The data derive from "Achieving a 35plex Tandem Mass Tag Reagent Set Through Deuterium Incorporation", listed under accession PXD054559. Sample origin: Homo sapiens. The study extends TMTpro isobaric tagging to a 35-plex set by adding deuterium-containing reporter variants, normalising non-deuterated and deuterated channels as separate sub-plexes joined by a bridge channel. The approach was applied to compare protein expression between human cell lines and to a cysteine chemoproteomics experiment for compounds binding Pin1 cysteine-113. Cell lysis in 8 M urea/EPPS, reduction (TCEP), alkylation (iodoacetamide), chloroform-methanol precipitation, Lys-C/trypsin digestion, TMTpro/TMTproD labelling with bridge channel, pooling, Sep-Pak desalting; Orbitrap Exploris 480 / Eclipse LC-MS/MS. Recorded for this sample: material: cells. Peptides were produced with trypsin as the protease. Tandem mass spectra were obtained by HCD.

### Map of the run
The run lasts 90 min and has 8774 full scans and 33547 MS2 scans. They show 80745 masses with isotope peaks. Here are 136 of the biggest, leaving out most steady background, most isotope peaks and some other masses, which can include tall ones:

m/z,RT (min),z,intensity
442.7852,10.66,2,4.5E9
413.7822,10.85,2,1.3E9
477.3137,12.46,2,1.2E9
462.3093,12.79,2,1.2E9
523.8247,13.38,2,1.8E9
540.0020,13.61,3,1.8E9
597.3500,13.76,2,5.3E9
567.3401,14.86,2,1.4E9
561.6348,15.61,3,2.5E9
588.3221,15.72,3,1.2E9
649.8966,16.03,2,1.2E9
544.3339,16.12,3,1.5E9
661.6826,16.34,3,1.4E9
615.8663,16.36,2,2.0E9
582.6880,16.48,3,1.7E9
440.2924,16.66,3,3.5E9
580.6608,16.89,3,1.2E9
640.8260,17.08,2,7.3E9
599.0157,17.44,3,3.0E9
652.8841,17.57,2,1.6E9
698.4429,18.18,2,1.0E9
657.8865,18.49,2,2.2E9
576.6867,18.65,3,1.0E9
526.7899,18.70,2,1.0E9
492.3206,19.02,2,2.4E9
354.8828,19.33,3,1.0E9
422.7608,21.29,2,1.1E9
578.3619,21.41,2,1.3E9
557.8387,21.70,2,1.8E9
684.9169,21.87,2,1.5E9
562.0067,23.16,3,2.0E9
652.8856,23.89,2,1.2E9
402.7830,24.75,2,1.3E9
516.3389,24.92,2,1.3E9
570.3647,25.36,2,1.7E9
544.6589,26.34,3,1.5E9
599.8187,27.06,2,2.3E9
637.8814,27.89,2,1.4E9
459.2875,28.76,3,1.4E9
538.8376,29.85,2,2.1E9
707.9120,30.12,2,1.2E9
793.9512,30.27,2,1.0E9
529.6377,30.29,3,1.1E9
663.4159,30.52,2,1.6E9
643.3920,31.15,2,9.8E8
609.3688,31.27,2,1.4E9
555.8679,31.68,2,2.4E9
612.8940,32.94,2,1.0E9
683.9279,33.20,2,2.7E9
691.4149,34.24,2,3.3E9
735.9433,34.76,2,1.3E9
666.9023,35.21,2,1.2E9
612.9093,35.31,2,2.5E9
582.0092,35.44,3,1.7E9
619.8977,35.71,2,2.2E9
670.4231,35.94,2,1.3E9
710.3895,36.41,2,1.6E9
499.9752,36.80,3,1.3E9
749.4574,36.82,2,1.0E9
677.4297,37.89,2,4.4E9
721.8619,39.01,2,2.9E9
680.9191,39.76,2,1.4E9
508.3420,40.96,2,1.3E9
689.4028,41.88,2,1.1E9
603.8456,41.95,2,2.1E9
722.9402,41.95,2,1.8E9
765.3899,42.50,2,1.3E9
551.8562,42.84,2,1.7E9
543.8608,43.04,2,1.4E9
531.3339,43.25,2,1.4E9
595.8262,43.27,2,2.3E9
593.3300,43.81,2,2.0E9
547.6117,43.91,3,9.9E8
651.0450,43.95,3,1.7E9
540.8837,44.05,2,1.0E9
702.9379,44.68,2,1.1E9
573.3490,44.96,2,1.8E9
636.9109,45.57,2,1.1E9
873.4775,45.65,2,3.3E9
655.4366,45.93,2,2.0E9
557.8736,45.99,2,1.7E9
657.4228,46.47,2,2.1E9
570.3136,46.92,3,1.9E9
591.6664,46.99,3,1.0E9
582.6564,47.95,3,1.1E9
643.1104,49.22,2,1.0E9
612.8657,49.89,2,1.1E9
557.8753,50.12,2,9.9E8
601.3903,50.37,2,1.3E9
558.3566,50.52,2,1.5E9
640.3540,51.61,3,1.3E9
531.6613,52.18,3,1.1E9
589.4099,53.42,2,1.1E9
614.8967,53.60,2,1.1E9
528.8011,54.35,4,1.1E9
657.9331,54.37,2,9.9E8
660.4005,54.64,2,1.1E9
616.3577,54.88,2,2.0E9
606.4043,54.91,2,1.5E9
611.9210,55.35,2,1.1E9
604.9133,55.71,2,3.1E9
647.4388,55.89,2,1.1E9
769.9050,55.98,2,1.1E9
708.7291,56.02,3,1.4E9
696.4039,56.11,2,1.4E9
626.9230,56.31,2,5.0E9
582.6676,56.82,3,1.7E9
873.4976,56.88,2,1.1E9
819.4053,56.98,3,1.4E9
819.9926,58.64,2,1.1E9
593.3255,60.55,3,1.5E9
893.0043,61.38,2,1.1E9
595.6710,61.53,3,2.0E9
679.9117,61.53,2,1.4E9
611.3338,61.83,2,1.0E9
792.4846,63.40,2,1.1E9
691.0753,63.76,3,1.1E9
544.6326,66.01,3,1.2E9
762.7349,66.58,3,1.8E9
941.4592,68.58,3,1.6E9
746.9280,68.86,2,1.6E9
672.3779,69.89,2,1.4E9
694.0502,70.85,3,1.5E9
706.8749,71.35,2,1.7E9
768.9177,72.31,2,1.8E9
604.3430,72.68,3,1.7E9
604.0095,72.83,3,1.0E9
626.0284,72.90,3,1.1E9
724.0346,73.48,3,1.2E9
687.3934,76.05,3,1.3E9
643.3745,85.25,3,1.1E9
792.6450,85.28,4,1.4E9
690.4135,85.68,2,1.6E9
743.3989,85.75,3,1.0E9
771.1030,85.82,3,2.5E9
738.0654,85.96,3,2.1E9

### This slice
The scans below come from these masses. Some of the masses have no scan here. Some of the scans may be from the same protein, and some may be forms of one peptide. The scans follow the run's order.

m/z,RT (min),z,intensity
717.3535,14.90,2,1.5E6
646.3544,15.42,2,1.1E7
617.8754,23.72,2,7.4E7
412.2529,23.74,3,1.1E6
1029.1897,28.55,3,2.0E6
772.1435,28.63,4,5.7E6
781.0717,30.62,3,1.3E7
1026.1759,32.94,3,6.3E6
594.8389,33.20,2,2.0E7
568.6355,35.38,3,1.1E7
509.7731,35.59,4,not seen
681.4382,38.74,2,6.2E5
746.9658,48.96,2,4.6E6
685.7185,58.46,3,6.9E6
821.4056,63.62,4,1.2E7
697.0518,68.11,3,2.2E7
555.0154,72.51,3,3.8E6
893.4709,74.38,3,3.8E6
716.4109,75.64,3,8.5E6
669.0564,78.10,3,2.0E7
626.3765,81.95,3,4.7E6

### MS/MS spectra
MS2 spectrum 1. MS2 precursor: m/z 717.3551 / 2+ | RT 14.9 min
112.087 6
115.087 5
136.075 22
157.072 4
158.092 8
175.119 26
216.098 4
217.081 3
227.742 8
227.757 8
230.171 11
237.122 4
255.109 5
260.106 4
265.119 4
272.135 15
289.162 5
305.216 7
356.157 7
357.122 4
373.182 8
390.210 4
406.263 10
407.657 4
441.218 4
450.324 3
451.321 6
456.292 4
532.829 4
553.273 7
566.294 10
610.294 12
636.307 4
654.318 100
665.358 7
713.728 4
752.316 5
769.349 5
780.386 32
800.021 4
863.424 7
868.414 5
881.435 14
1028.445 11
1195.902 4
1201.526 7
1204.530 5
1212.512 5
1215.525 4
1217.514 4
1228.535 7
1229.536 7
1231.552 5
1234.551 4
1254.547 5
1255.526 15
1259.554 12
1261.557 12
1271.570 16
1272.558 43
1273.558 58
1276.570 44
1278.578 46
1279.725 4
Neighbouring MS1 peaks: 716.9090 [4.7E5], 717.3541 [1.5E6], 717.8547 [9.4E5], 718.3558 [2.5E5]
Peptide matches:
  [TMTpro]-TC[Carbamidomethyl]VDTYTNR	almost certain, 99%
Protein: Dual E2 ubiquitin-conjugating enzyme/E3 ubiquitin-protein ligase BIRC6 (BIRC6, Q9NR09)
What each peak is:
y1+: 175.119
y2+: 289.162
y3+: 390.210
y4+: 553.273
y5+: 654.318
y6+: 769.349
y7+: 868.414
y8+: 1028.445
b1+: 406.263
b2+: 566.294
b3+: 665.358
b4+: 780.386
b5+: 881.435
y1-NH3+: 158.092
y2-NH3+: 272.135
y3-NH3+: 373.182
y5-H2O+: 636.307
y6-NH3+: 752.316
b5-H2O+: 863.424
int. TN: 216.098
int. DT: 217.081
int. TY-CO: 237.122
int. C[Carbamidomethyl]V: 260.106
int. TY: 265.119
R-NH3 immonium: 112.087
Y immonium: 136.075
intact tag: 305.216

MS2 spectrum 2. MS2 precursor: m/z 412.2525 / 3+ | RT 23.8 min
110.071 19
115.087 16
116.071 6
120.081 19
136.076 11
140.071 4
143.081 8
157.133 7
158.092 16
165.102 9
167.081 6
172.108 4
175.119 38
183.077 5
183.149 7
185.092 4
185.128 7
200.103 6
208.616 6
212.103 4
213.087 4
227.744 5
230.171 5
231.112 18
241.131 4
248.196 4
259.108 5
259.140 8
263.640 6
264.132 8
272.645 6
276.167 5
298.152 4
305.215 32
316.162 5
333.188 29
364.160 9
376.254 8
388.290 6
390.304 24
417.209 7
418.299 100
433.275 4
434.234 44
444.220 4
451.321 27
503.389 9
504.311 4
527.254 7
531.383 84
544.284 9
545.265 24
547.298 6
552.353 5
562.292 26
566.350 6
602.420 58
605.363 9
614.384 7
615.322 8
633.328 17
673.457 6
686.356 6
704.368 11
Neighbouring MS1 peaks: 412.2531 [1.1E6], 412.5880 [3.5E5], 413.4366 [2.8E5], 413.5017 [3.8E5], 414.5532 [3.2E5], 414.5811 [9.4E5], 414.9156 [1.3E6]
Peptide matches:
  [TMTpro]-LIAAQTGTR	almost certain, 99%
Protein: Ubiquitin-like protein 5 (UBL5, Q9BZL1)
What each peak is:
y1+: 175.119
y2+: 276.167
y3+: 333.188
y4+: 434.234
y5+: 562.292
y6+: 633.328
y7+: 704.368
b1+: 418.299
b2+: 531.383
b3+: 602.420
b4+: 673.457
y1-NH3+: 158.092
y2-NH3+: 259.140
y3-NH3+: 316.162
y4-NH3+: 417.209
y4-H2O++: 208.616
y5-H2O+: 544.284
y5-NH3+: 545.265
y5-H2O++: 272.645
y6-H2O+: 615.322
y7-H2O+: 686.356
a1+: 390.304
a2+: 503.389
int. AA-CO: 115.087
int. AA: 143.081
int. IA-CO: 157.133
int. AQ-CO: 172.108
int. IA: 185.128
int. AQ: 200.103
intact tag: 305.215

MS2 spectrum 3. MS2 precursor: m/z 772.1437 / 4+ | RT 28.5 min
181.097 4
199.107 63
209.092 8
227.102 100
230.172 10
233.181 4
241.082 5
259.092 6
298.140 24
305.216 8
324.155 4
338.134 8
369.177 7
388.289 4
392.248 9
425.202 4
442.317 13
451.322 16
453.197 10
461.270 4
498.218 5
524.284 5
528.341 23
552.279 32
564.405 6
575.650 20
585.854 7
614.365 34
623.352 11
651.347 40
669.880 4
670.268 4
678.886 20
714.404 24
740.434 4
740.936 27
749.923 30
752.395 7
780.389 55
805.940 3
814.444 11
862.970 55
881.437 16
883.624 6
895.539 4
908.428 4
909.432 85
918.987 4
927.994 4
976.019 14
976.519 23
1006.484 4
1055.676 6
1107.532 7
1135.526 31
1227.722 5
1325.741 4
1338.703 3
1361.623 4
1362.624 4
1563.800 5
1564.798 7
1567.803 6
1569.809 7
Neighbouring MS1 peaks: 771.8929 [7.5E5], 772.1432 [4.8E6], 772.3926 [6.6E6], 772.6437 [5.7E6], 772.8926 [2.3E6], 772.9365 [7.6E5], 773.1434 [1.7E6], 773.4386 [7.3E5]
Peptide matches:
  [TMTpro]-SC[Carbamidomethyl]VEEPEPEPEAAEGDGDK[TMTpro]K[TMTpro]	almost certain, 99%
Protein: Hepatoma-derived growth factor (HDGF, P51858)
What each peak is:
y1+: 451.322
y2+: 883.624
y2++: 442.317
y4+: 1055.676
y4++: 528.341
y5++: 585.854
y6+: 1227.722
y6++: 614.365
y7++: 678.886
y8++: 714.404
y9++: 749.923
y10++: 814.444
y11++: 862.970
y11+++: 575.650
y13++: 976.019
b1+: 392.248
b2+: 552.279
b3+: 651.347
b4+: 780.389
b5+: 909.432
b6+: 1006.484
b7+: 1135.526
b9+: 1361.623
y7-H2O++: 669.880
y12-NH3++: 918.987
a2+: 524.284
a3+: 623.352
a4+: 752.395
a5+: 881.437
a7+: 1107.532
int. EP-CO: 199.107
int. EP-H2O: 209.092
int. EP: 227.102
int. EE-H2O: 241.082
int. EE: 259.092
int. PEA: 298.140
int. PEP: 324.155
int. PEAA: 369.177
int. EPEP: 453.197
int. PEAAE: 498.218
intact tag: 305.216
y13++ iso1: 976.519
b9+ iso1: 1362.624

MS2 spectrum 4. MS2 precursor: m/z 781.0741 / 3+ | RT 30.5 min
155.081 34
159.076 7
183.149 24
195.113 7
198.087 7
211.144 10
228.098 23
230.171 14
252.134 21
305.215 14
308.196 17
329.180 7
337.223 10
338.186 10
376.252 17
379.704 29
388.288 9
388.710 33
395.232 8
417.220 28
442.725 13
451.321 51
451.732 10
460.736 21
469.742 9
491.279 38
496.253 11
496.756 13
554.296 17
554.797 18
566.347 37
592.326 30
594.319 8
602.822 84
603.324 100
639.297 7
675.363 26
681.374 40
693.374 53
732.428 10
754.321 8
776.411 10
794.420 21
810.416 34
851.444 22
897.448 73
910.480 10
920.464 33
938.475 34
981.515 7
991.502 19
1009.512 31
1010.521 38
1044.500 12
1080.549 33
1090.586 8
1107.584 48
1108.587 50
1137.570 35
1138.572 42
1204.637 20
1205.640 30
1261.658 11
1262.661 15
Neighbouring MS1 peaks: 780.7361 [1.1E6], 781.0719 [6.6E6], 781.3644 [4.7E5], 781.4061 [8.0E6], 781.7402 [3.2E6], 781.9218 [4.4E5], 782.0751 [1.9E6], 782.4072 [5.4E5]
Peptide matches:
  [TMTpro]-ADTTTGSAAGPPLSEDDK[TMTpro]	almost certain, 99%
Protein: Histone-lysine N-methyltransferase EHMT1 (EHMT1, Q9H9B1)
What each peak is:
y1+: 451.321
y2+: 566.347
y3+: 681.374
y4+: 810.416
y5+: 897.448
y7+: 1107.584
y7++: 554.296
y8+: 1204.637
y8++: 602.822
y9+: 1261.658
b1+: 376.252
b2+: 491.279
b3+: 592.326
b4+: 693.374
b5+: 794.420
b6+: 851.444
b7+: 938.475
b8+: 1009.512
b9+: 1080.549
b10+: 1137.570
b4-H2O+: 675.363
b5-H2O+: 776.411
b7-H2O+: 920.464
b8-H2O+: 991.502
a7+: 910.480
a8+: 981.515
int. GP: 155.081
int. TG: 159.076
int. PL-CO: 183.149
int. PP: 195.113
int. PL: 211.144
int. GPP: 252.134
int. PPL: 308.196
int. PPLS: 395.232
int. PPLSED: 639.297
intact tag: 305.215
y7++ iso1: 554.797
y8++ iso1: 603.324
b8+ iso1: 1010.521
y7+ iso1: 1108.587
b10+ iso1: 1138.572
y8+ iso1: 1205.640
y9+ iso1: 1262.661

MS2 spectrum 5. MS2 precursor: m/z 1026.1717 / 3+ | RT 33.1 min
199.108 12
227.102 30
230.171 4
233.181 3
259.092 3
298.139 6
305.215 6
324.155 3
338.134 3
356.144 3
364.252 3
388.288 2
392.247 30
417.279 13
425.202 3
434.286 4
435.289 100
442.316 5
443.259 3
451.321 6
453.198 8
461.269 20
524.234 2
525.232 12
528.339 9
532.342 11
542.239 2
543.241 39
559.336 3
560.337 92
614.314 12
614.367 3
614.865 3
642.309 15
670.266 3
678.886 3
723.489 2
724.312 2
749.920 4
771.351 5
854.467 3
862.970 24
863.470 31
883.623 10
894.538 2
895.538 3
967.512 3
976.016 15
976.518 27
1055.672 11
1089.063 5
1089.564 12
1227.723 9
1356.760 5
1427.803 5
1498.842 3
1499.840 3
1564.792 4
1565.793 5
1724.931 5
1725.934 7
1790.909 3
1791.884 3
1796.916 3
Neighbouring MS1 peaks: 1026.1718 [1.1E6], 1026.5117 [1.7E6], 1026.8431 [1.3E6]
Compared with scan 3, the neutral mass is about 9.05 Da lighter. Recurring here: that scan's y4+, y4++, y6+, y6++, y7++, y9++, y11++ and y13++. Moved by the same mass: scan 3's b3+ to 642.309, b4+ to 771.351.
Peptide matches:
  [TMTpro]-SC[Trioxidation]VEEPEPEPEAAEGDGDK[TMTpro]K[TMTpro]	highly likely, 90%
Protein: Hepatoma-derived growth factor (HDGF, P51858)
What each peak is:
y1+: 451.321
y2+: 883.623
y2++: 442.316
y4+: 1055.672
y4++: 528.339
y6+: 1227.723
y6++: 614.367
y7+: 1356.760
y7++: 678.886
y8+: 1427.803
y9+: 1498.842
y9++: 749.920
y11+: 1724.931
y11++: 862.970
y13++: 976.016
y15++: 1089.063
b1+: 392.247
b2+: 543.241
b3+: 642.309
b4+: 771.351
y13-NH3++: 967.512
b2-H2O+: 525.232
a1+: 364.252
a3+: 614.314
int. PEA: 298.139
int. PEP: 324.155
int. EEP-H2O: 338.134
int. EEP: 356.144
int. EPEP: 453.198
int. PEPEA: 524.234
intact tag: 305.215
y6++ iso1: 614.865
y11++ iso1: 863.470
y13++ iso1: 976.518
y15++ iso1: 1089.564
y9+ iso1: 1499.840
y11+ iso1: 1725.934

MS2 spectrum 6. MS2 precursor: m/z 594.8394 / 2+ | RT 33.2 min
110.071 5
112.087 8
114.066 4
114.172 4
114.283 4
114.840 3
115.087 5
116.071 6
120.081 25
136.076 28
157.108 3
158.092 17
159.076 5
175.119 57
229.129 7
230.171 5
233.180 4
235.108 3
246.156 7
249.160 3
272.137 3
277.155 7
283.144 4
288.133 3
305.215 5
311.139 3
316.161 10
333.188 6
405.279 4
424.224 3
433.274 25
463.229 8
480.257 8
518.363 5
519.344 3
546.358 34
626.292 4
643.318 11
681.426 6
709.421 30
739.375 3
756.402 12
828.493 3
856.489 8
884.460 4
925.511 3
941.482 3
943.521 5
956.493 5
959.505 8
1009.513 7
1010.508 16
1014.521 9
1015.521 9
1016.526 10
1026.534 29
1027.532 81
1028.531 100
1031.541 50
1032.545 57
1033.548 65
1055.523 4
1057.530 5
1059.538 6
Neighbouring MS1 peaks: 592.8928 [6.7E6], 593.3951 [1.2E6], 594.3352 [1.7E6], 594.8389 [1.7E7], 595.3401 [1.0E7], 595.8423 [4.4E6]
Peptide matches:
  [TMTpro]-QLYFSAR	almost certain, 99%
Protein: Histone-lysine N-methyltransferase EHMT1 (EHMT1, Q9H9B1)
What each peak is:
y1+: 175.119
y2+: 246.156
y3+: 333.188
y4+: 480.257
y5+: 643.318
y6+: 756.402
b1+: 433.274
b2+: 546.358
b3+: 709.421
b4+: 856.489
b5+: 943.521
y1-H2O+: 157.108
y1-NH3+: 158.092
y2-NH3+: 229.129
y3-NH3+: 316.161
y4-NH3+: 463.229
y5-NH3+: 626.292
y6-NH3+: 739.375
b5-H2O+: 925.511
a1+: 405.279
a2+: 518.363
a3+: 681.426
a4+: 828.493
int. LYF: 424.224
R-NH3 immonium: 112.087
F immonium: 120.081
Y immonium: 136.076
intact tag: 305.215

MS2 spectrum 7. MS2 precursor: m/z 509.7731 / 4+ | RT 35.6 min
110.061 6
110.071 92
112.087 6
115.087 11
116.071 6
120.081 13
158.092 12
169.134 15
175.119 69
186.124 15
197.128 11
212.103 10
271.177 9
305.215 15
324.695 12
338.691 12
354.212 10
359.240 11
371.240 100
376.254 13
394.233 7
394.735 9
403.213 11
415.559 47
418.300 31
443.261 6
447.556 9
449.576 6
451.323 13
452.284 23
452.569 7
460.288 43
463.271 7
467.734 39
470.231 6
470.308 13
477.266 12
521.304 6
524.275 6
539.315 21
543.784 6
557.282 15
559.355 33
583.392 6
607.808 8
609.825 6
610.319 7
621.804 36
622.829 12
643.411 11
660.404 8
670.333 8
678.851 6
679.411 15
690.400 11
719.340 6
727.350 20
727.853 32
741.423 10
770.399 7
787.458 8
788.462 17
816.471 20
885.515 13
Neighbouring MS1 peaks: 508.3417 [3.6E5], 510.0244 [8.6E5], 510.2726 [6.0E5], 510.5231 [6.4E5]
Peptide matches:
  [TMTpro]-FINHHC[Carbamidomethyl]EPNLVPVR	highly likely, 90%
Protein: Histone-lysine N-methyltransferase EHMT1 (EHMT1, Q9H9B1)
What each peak is:
y1+: 175.119
y3+: 371.240
y3++: 186.124
y4+: 470.308
y5+: 583.392
b1+: 452.284
b3+: 679.411
b4+: 816.471
b5++: 477.266
b6++: 557.282
b7++: 621.804
b8++: 670.333
b9++: 727.350
y1-NH3+: 158.092
y3-NH3+: 354.212
y12-NH3++: 727.853
int. VP-CO: 169.134
int. VP: 197.128
int. PN: 212.103
int. PNLVP: 521.304
H immonium: 110.071
R-NH3 immonium: 112.087
F immonium: 120.081
intact tag: 305.215

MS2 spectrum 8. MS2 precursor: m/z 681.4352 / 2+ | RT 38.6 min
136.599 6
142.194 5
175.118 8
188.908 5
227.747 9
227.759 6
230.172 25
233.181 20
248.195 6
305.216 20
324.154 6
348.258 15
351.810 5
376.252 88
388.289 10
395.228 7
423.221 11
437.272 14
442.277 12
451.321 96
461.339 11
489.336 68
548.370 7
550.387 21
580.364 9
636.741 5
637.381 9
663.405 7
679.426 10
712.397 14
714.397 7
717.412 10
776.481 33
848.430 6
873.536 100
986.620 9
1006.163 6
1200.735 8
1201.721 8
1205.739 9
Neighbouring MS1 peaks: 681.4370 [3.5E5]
Peptide matches:
  [TMTpro]-ALPPEVK[TMTpro]	highly likely, 95%
Protein: ETS domain-containing protein Elk-1 (ELK1, P19419)
What each peak is:
y1+: 451.321
y2+: 550.387
y3+: 679.426
y4+: 776.481
y5+: 873.536
y5++: 437.272
y6+: 986.620
b1+: 376.252
b2+: 489.336
a1+: 348.258
a2+: 461.339
int. PPE: 324.154
int. PPEV: 423.221
intact tag: 305.216

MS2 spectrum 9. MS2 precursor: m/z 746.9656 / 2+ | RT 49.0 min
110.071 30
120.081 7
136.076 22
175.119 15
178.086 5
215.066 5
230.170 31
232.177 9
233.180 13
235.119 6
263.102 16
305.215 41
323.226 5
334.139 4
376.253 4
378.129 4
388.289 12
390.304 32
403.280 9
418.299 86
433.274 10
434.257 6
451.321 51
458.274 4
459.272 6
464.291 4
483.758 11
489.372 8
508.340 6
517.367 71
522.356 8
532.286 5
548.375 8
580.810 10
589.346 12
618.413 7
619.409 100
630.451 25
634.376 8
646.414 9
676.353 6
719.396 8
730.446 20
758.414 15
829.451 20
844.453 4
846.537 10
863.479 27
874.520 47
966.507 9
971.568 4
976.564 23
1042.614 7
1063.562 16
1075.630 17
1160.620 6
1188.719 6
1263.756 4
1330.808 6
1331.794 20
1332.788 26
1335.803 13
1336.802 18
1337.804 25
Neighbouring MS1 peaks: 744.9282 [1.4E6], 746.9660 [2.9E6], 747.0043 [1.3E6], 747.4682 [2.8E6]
Peptide matches:
  [TMTpro]-LVIDEPAK[TMTpro]	almost certain, 99%
Protein: Hepatoma-derived growth factor (HDGF, P51858)
What each peak is:
y1+: 451.321
y2+: 522.356
y3+: 619.409
y5+: 863.479
y6+: 976.564
y7+: 1075.630
b1+: 418.299
b2+: 517.367
b3+: 630.451
b5+: 874.520
b6+: 971.568
b7+: 1042.614
y4-H2O+: 730.446
a1+: 390.304
a2+: 489.372
intact tag: 305.215

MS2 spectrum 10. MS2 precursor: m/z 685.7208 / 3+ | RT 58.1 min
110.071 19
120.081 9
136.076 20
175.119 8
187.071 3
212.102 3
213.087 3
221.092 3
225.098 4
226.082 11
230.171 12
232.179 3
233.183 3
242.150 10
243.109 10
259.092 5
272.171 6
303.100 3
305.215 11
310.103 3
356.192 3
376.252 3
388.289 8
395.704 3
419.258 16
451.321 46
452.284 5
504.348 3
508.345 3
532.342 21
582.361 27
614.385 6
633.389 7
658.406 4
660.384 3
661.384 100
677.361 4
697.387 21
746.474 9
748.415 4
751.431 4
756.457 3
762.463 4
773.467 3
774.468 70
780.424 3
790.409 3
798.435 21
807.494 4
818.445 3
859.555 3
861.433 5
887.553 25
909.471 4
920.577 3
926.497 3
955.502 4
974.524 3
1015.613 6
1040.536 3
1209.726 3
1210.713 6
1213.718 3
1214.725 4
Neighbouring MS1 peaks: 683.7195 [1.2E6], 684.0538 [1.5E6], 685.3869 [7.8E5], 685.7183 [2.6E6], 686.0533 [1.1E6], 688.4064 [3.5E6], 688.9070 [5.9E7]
Peptide matches:
  [TMTpro]-NLEILQNQTDMK[TMTpro]	almost certain, 99%
Protein: DNA mismatch repair protein Msh3 (MSH3, P20585)
What each peak is:
y1+: 451.321
y2+: 582.361
y3+: 697.387
y4+: 798.435
y5+: 926.497
y6+: 1040.536
b1+: 419.258
b2+: 532.342
b3+: 661.384
b4+: 774.468
b5+: 887.553
b6+: 1015.613
y4-H2O+: 780.424
y5-NH3+: 909.471
b4-H2O+: 756.457
a2+: 504.348
a3+: 633.389
a4+: 746.474
a5+: 859.555
int. LQ: 242.150
int. QN: 243.109
int. LQN: 356.192
intact tag: 305.215

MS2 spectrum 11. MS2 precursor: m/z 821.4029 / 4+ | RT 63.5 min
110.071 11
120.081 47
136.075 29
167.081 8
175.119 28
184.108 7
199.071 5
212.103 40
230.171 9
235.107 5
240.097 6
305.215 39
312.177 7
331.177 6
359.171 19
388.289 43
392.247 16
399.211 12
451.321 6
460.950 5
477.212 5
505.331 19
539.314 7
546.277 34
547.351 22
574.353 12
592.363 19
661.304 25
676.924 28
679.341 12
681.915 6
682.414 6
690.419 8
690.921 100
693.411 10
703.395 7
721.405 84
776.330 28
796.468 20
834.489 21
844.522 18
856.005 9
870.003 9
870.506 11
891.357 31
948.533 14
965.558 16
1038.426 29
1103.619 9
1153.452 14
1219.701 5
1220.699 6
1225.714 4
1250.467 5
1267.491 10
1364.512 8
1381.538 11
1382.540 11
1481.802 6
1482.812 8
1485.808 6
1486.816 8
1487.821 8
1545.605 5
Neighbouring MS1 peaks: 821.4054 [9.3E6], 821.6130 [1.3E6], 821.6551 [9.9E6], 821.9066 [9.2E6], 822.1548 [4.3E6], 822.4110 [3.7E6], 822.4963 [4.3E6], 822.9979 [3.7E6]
Peptide matches:
  [TMTpro]-SLSEINK[TMTpro]PNFYNNDFDDDFSHR	almost certain, 99%
Protein: Deoxynucleotidyltransferase terminal-interacting protein 2 (DNTTIP2, Q5QJE6)
What each peak is:
y1+: 175.119
y2+: 312.177
y3+: 399.211
y4+: 546.277
y5+: 661.304
y6+: 776.330
y7+: 891.357
y8+: 1038.426
y9+: 1153.452
y10+: 1267.491
y11+: 1381.538
b1+: 392.247
b2+: 505.331
b3+: 592.363
b4+: 721.405
b5+: 834.489
b6+: 948.533
b7++: 690.921
b9++: 796.468
b10++: 870.003
y10-NH3+: 1250.467
y11-NH3+: 1364.512
b3-H2O+: 574.353
b4-H2O+: 703.395
b7-H2O++: 681.915
a4+: 693.411
int. PN-CO: 184.108
int. PN: 212.103
int. FS: 235.107
int. PNF: 359.171
int. NK[TMTpro]: 547.351
H immonium: 110.071
F immonium: 120.081
Y immonium: 136.075
intact tag: 305.215
b7-H2O++ iso1: 682.414
b10++ iso1: 870.506
y11+ iso1: 1382.540

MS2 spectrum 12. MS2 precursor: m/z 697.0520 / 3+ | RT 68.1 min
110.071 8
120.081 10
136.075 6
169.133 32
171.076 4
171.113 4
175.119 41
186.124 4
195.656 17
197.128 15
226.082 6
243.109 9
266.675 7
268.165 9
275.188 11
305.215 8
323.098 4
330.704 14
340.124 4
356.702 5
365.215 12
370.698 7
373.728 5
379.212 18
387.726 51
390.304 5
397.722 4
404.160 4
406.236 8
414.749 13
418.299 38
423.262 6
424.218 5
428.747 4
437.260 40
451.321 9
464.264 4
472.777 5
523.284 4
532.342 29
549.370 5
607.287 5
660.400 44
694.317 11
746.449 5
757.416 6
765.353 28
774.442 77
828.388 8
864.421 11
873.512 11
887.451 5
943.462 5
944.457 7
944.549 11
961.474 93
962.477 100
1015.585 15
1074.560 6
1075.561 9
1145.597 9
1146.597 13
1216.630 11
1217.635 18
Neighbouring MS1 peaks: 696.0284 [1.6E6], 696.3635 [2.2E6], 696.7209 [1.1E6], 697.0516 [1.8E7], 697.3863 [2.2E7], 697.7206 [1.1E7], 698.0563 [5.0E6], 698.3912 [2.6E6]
Peptide matches:
  [TMTpro]-INQNVAALPVASSVMDR	almost certain, 99%
Protein: Dual E2 ubiquitin-conjugating enzyme/E3 ubiquitin-protein ligase BIRC6 (BIRC6, Q9NR09)
What each peak is:
y1+: 175.119
y5+: 607.287
y6+: 694.317
y7+: 765.353
y8+: 864.421
y9+: 961.474
y10+: 1074.560
y11+: 1145.597
y12+: 1216.630
b1+: 418.299
b2+: 532.342
b3+: 660.400
b4+: 774.442
b5+: 873.512
b6+: 944.549
b7+: 1015.585
y3-NH3+: 404.160
y9-H2O+: 943.462
y9-NH3+: 944.457
b4-NH3+: 757.416
a1+: 390.304
a4+: 746.449
int. PV-CO: 169.133
int. VA: 171.113
int. PV: 197.128
int. NQ: 243.109
int. PVA: 268.165
intact tag: 305.215
y9+ iso1: 962.477
y11+ iso1: 1146.597

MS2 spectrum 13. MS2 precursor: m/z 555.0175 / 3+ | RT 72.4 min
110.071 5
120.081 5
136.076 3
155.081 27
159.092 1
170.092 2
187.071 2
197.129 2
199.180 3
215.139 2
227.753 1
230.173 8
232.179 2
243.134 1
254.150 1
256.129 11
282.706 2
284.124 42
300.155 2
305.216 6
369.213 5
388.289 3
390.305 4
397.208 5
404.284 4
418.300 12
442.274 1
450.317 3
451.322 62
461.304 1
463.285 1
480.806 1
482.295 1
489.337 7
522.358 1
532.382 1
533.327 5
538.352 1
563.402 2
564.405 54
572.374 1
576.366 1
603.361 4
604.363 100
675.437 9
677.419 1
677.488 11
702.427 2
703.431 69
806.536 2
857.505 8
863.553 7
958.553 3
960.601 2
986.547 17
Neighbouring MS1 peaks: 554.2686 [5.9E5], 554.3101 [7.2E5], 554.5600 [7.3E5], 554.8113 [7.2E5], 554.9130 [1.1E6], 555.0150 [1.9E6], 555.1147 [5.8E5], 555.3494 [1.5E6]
Peptide matches:
  [TMTpro]-LADVPGEILK[TMTpro]	almost certain, 99%
Protein: DNA mismatch repair protein Msh3 (MSH3, P20585)
What each peak is:
y1+: 451.322
y2+: 564.405
y2++: 282.706
y3+: 677.488
y4+: 806.536
y5+: 863.553
y6+: 960.601
y6++: 480.806
b1+: 418.300
b2+: 489.337
b3+: 604.363
b4+: 703.431
b6+: 857.505
b7+: 986.547
a1+: 390.305
a3+: 576.366
a4+: 675.437
a7+: 958.553
int. PG: 155.081
int. AD: 187.071
int. VP: 197.129
int. EI-CO: 215.139
int. EI: 243.134
int. VPG: 254.150
int. PGE: 284.124
int. GEI: 300.155
int. PGEI: 397.208
intact tag: 305.216

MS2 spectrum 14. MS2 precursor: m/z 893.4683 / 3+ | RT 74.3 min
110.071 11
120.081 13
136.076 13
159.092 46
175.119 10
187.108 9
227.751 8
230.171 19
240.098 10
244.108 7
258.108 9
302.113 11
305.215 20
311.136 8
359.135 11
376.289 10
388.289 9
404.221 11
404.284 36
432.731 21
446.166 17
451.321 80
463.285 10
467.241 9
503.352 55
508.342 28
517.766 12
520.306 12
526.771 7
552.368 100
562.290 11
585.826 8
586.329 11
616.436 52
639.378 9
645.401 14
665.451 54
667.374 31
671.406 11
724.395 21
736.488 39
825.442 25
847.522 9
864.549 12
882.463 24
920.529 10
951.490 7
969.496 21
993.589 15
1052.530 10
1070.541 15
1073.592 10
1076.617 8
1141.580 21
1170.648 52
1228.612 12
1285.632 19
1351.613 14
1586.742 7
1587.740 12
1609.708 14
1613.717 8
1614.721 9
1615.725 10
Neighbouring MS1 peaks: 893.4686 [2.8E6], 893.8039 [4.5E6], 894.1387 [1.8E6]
Peptide matches:
  [TMTpro]-GTGFGTGSTASGWDVEQALTK[TMTpro]	almost certain, 99%
Protein: Dual E2 ubiquitin-conjugating enzyme/E3 ubiquitin-protein ligase BIRC6 (BIRC6, Q9NR09)
What each peak is:
y1+: 451.321
y2+: 552.368
y3+: 665.451
y4+: 736.488
y5+: 864.549
y6+: 993.589
b2+: 463.285
b3+: 520.306
b4+: 667.374
b5+: 724.395
b6+: 825.442
b7+: 882.463
b8+: 969.496
b9+: 1070.541
b10+: 1141.580
b11+: 1228.612
b12+: 1285.632
b14+: 1586.742
y5-NH3+: 847.522
b8-H2O+: 951.490
b9-H2O+: 1052.530
a4+: 639.378
int. EQ-H2O: 240.098
int. GW: 244.108
int. EQ: 258.108
int. WD: 302.113
int. GWD: 359.135
int. SGWD: 446.166
F immonium: 120.081
W immonium: 159.092
intact tag: 305.215
b14+ iso1: 1587.740

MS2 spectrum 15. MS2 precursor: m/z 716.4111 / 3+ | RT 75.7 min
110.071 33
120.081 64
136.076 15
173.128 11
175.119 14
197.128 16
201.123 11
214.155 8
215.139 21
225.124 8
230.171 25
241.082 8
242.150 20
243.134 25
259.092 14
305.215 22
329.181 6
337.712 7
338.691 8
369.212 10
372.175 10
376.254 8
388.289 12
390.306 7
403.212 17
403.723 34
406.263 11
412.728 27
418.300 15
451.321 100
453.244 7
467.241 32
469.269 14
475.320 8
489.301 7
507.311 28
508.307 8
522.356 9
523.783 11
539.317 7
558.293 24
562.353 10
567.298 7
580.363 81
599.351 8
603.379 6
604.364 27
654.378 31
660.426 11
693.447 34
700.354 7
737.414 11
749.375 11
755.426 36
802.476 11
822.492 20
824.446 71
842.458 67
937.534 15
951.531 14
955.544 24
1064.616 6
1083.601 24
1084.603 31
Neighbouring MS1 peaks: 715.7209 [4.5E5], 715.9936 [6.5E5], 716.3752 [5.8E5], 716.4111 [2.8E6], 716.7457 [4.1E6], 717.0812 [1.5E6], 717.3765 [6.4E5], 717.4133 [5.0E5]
Peptide matches:
  [TMTpro]-TTFTSLQLEELEK[TMTpro]	almost certain, 99%
Protein: ALX homeobox protein 1 (ALX1, Q15699)
What each peak is:
y1+: 451.321
y2+: 580.363
y3+: 693.447
y4+: 822.492
y5+: 951.531
y6+: 1064.616
b1+: 406.263
b2+: 507.311
b3+: 654.378
b4+: 755.426
b5+: 842.458
b6+: 955.544
b7+: 1083.601
y2-H2O+: 562.353
b2-H2O+: 489.301
b4-H2O+: 737.414
b5-H2O+: 824.446
b6-H2O+: 937.534
int. SL-CO: 173.128
int. SL: 201.123
int. LQ-CO: 214.155
int. LE-CO: 215.139
int. LE-H2O: 225.124
int. EE-H2O: 241.082
int. LQ: 242.150
int. LE: 243.134
int. EE: 259.092
int. SLQ: 329.181
int. LEE: 372.175
F immonium: 120.081
intact tag: 305.215
b7+ iso1: 1084.603

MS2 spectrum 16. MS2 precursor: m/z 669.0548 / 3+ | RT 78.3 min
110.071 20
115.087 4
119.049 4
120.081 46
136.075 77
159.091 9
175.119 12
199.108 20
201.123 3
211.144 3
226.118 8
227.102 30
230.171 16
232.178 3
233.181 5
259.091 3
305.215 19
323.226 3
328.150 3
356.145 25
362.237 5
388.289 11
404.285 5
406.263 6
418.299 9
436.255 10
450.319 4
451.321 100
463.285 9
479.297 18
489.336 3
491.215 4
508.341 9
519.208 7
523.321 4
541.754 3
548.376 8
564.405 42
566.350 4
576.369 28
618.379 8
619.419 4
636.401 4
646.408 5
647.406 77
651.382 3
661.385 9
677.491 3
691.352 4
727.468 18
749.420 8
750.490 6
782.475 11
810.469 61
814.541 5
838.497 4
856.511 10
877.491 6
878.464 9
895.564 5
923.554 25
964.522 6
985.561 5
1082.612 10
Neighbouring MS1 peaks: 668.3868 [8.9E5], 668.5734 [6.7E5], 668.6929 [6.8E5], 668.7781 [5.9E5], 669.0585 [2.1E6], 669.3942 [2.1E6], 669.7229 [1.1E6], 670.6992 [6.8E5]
Peptide matches:
  [TMTpro]-GTLAYLPEEYIK[TMTpro]	almost certain, 99%
Protein: Interleukin-1 receptor-associated kinase 1 (IRAK1, P51617)
What each peak is:
y1+: 451.321
y2+: 564.405
y3+: 727.468
y4+: 856.511
y5+: 985.561
y6+: 1082.612
b1+: 362.237
b2+: 463.285
b3+: 576.369
b4+: 647.406
b5+: 810.469
b6+: 923.554
y4-H2O+: 838.497
a3+: 548.376
a5+: 782.475
a6+: 895.564
int. PE-CO: 199.108
int. LP: 211.144
int. PE: 227.102
int. EE: 259.091
int. PEE: 356.145
int. PEEY: 519.208
Y immonium: 136.075
intact tag: 305.215

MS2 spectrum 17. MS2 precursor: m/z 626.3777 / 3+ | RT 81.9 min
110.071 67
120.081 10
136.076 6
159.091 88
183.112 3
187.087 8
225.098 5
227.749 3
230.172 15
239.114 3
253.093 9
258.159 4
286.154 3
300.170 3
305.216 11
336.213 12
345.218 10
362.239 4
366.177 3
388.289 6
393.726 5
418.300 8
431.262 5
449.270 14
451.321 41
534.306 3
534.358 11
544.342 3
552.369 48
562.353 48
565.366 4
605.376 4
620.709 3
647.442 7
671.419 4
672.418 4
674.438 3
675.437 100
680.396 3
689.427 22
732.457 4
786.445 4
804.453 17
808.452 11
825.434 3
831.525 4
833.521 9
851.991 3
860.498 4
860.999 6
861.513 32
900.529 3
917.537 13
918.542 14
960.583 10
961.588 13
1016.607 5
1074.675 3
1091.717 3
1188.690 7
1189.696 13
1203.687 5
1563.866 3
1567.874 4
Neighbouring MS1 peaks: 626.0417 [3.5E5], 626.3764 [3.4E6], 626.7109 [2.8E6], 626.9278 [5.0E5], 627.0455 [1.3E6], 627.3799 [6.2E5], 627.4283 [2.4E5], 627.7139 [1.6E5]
Peptide matches:
  [TMTpro]-GSLLWVLDHTK[TMTpro]	almost certain, 99%
Protein: DNA mismatch repair protein Msh3 (MSH3, P20585)
What each peak is:
y1+: 451.321
y2+: 552.369
y3+: 689.427
y3++: 345.218
y4+: 804.453
y5+: 917.537
y6+: 1016.607
b1+: 362.239
b2+: 449.270
b3+: 562.353
b4+: 675.437
b5+: 861.513
b6+: 960.583
b8+: 1188.690
y3-H2O+: 671.419
y3-H2O++: 336.213
y4-H2O+: 786.445
y4-H2O++: 393.726
b2-H2O+: 431.262
b3-H2O+: 544.342
a3+: 534.358
a4+: 647.442
a5+: 833.521
int. DH-CO: 225.098
int. HT: 239.114
int. DH: 253.093
int. WV-CO: 258.159
int. WV: 286.154
int. LW: 300.170
int. LDH: 366.177
H immonium: 110.071
W immonium: 159.091
intact tag: 305.216
y5+ iso1: 918.542

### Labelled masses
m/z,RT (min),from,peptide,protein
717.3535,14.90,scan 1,[TMTpro]-TC[Carbamidomethyl]VDTYTNR,BIRC6
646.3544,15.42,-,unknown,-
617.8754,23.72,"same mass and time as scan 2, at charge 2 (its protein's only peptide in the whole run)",[TMTpro]-LIAAQTGTR,UBL5 (rests on one peptide)
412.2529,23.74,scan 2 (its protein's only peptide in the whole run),[TMTpro]-LIAAQTGTR,UBL5 (rests on one peptide)
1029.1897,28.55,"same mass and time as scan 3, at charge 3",[TMTpro]-SC[Carbamidomethyl]VEEPEPEPEAAEGDGDK[TMTpro]K[TMTpro],HDGF
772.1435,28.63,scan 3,[TMTpro]-SC[Carbamidomethyl]VEEPEPEPEAAEGDGDK[TMTpro]K[TMTpro],HDGF
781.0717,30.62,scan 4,[TMTpro]-ADTTTGSAAGPPLSEDDK[TMTpro],EHMT1
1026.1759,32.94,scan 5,[TMTpro]-SC[Trioxidation]VEEPEPEPEAAEGDGDK[TMTpro]K[TMTpro],HDGF
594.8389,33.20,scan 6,[TMTpro]-QLYFSAR,EHMT1
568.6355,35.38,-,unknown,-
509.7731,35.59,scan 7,[TMTpro]-FINHHC[Carbamidomethyl]EPNLVPVR,EHMT1
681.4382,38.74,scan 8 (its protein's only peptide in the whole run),[TMTpro]-ALPPEVK[TMTpro],ELK1 (rests on one peptide)
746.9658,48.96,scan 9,[TMTpro]-LVIDEPAK[TMTpro],HDGF
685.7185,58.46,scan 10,[TMTpro]-NLEILQNQTDMK[TMTpro],MSH3
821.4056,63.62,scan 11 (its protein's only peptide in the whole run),[TMTpro]-SLSEINK[TMTpro]PNFYNNDFDDDFSHR,DNTTIP2 (rests on one peptide)
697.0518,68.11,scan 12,[TMTpro]-INQNVAALPVASSVMDR,BIRC6
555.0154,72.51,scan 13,[TMTpro]-LADVPGEILK[TMTpro],MSH3
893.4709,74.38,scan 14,[TMTpro]-GTGFGTGSTASGWDVEQALTK[TMTpro],BIRC6
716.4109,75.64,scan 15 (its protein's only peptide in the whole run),[TMTpro]-TTFTSLQLEELEK[TMTpro],ALX1 (rests on one peptide)
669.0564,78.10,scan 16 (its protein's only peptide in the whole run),[TMTpro]-GTLAYLPEEYIK[TMTpro],IRAK1 (rests on one peptide)
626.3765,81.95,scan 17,[TMTpro]-GSLLWVLDHTK[TMTpro],MSH3

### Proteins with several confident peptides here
- Scans 1, 12 and 14: 3 peptides of Dual E2 ubiquitin-conjugating enzyme/E3 ubiquitin-protein ligase BIRC6 (BIRC6, Q9NR09). These scans cover residues 242-258, 4292-4312 and 4442-4450 of its 4857 residues.
- Scans 3, 5 and 9: 2 peptides of Hepatoma-derived growth factor (HDGF, P51858). These scans cover residues 107-126 and 139-146 of its 240 residues.
- Scans 4, 6 and 7: 3 peptides of Histone-lysine N-methyltransferase EHMT1 (EHMT1, Q9H9B1). These scans cover residues 667-684, 741-747 and 1198-1211 of its 1298 residues.
- Scans 10, 13 and 17: 3 peptides of DNA mismatch repair protein Msh3 (MSH3, P20585). These scans cover residues 544-555, 558-568 and 1075-1084 of its 1137 residues.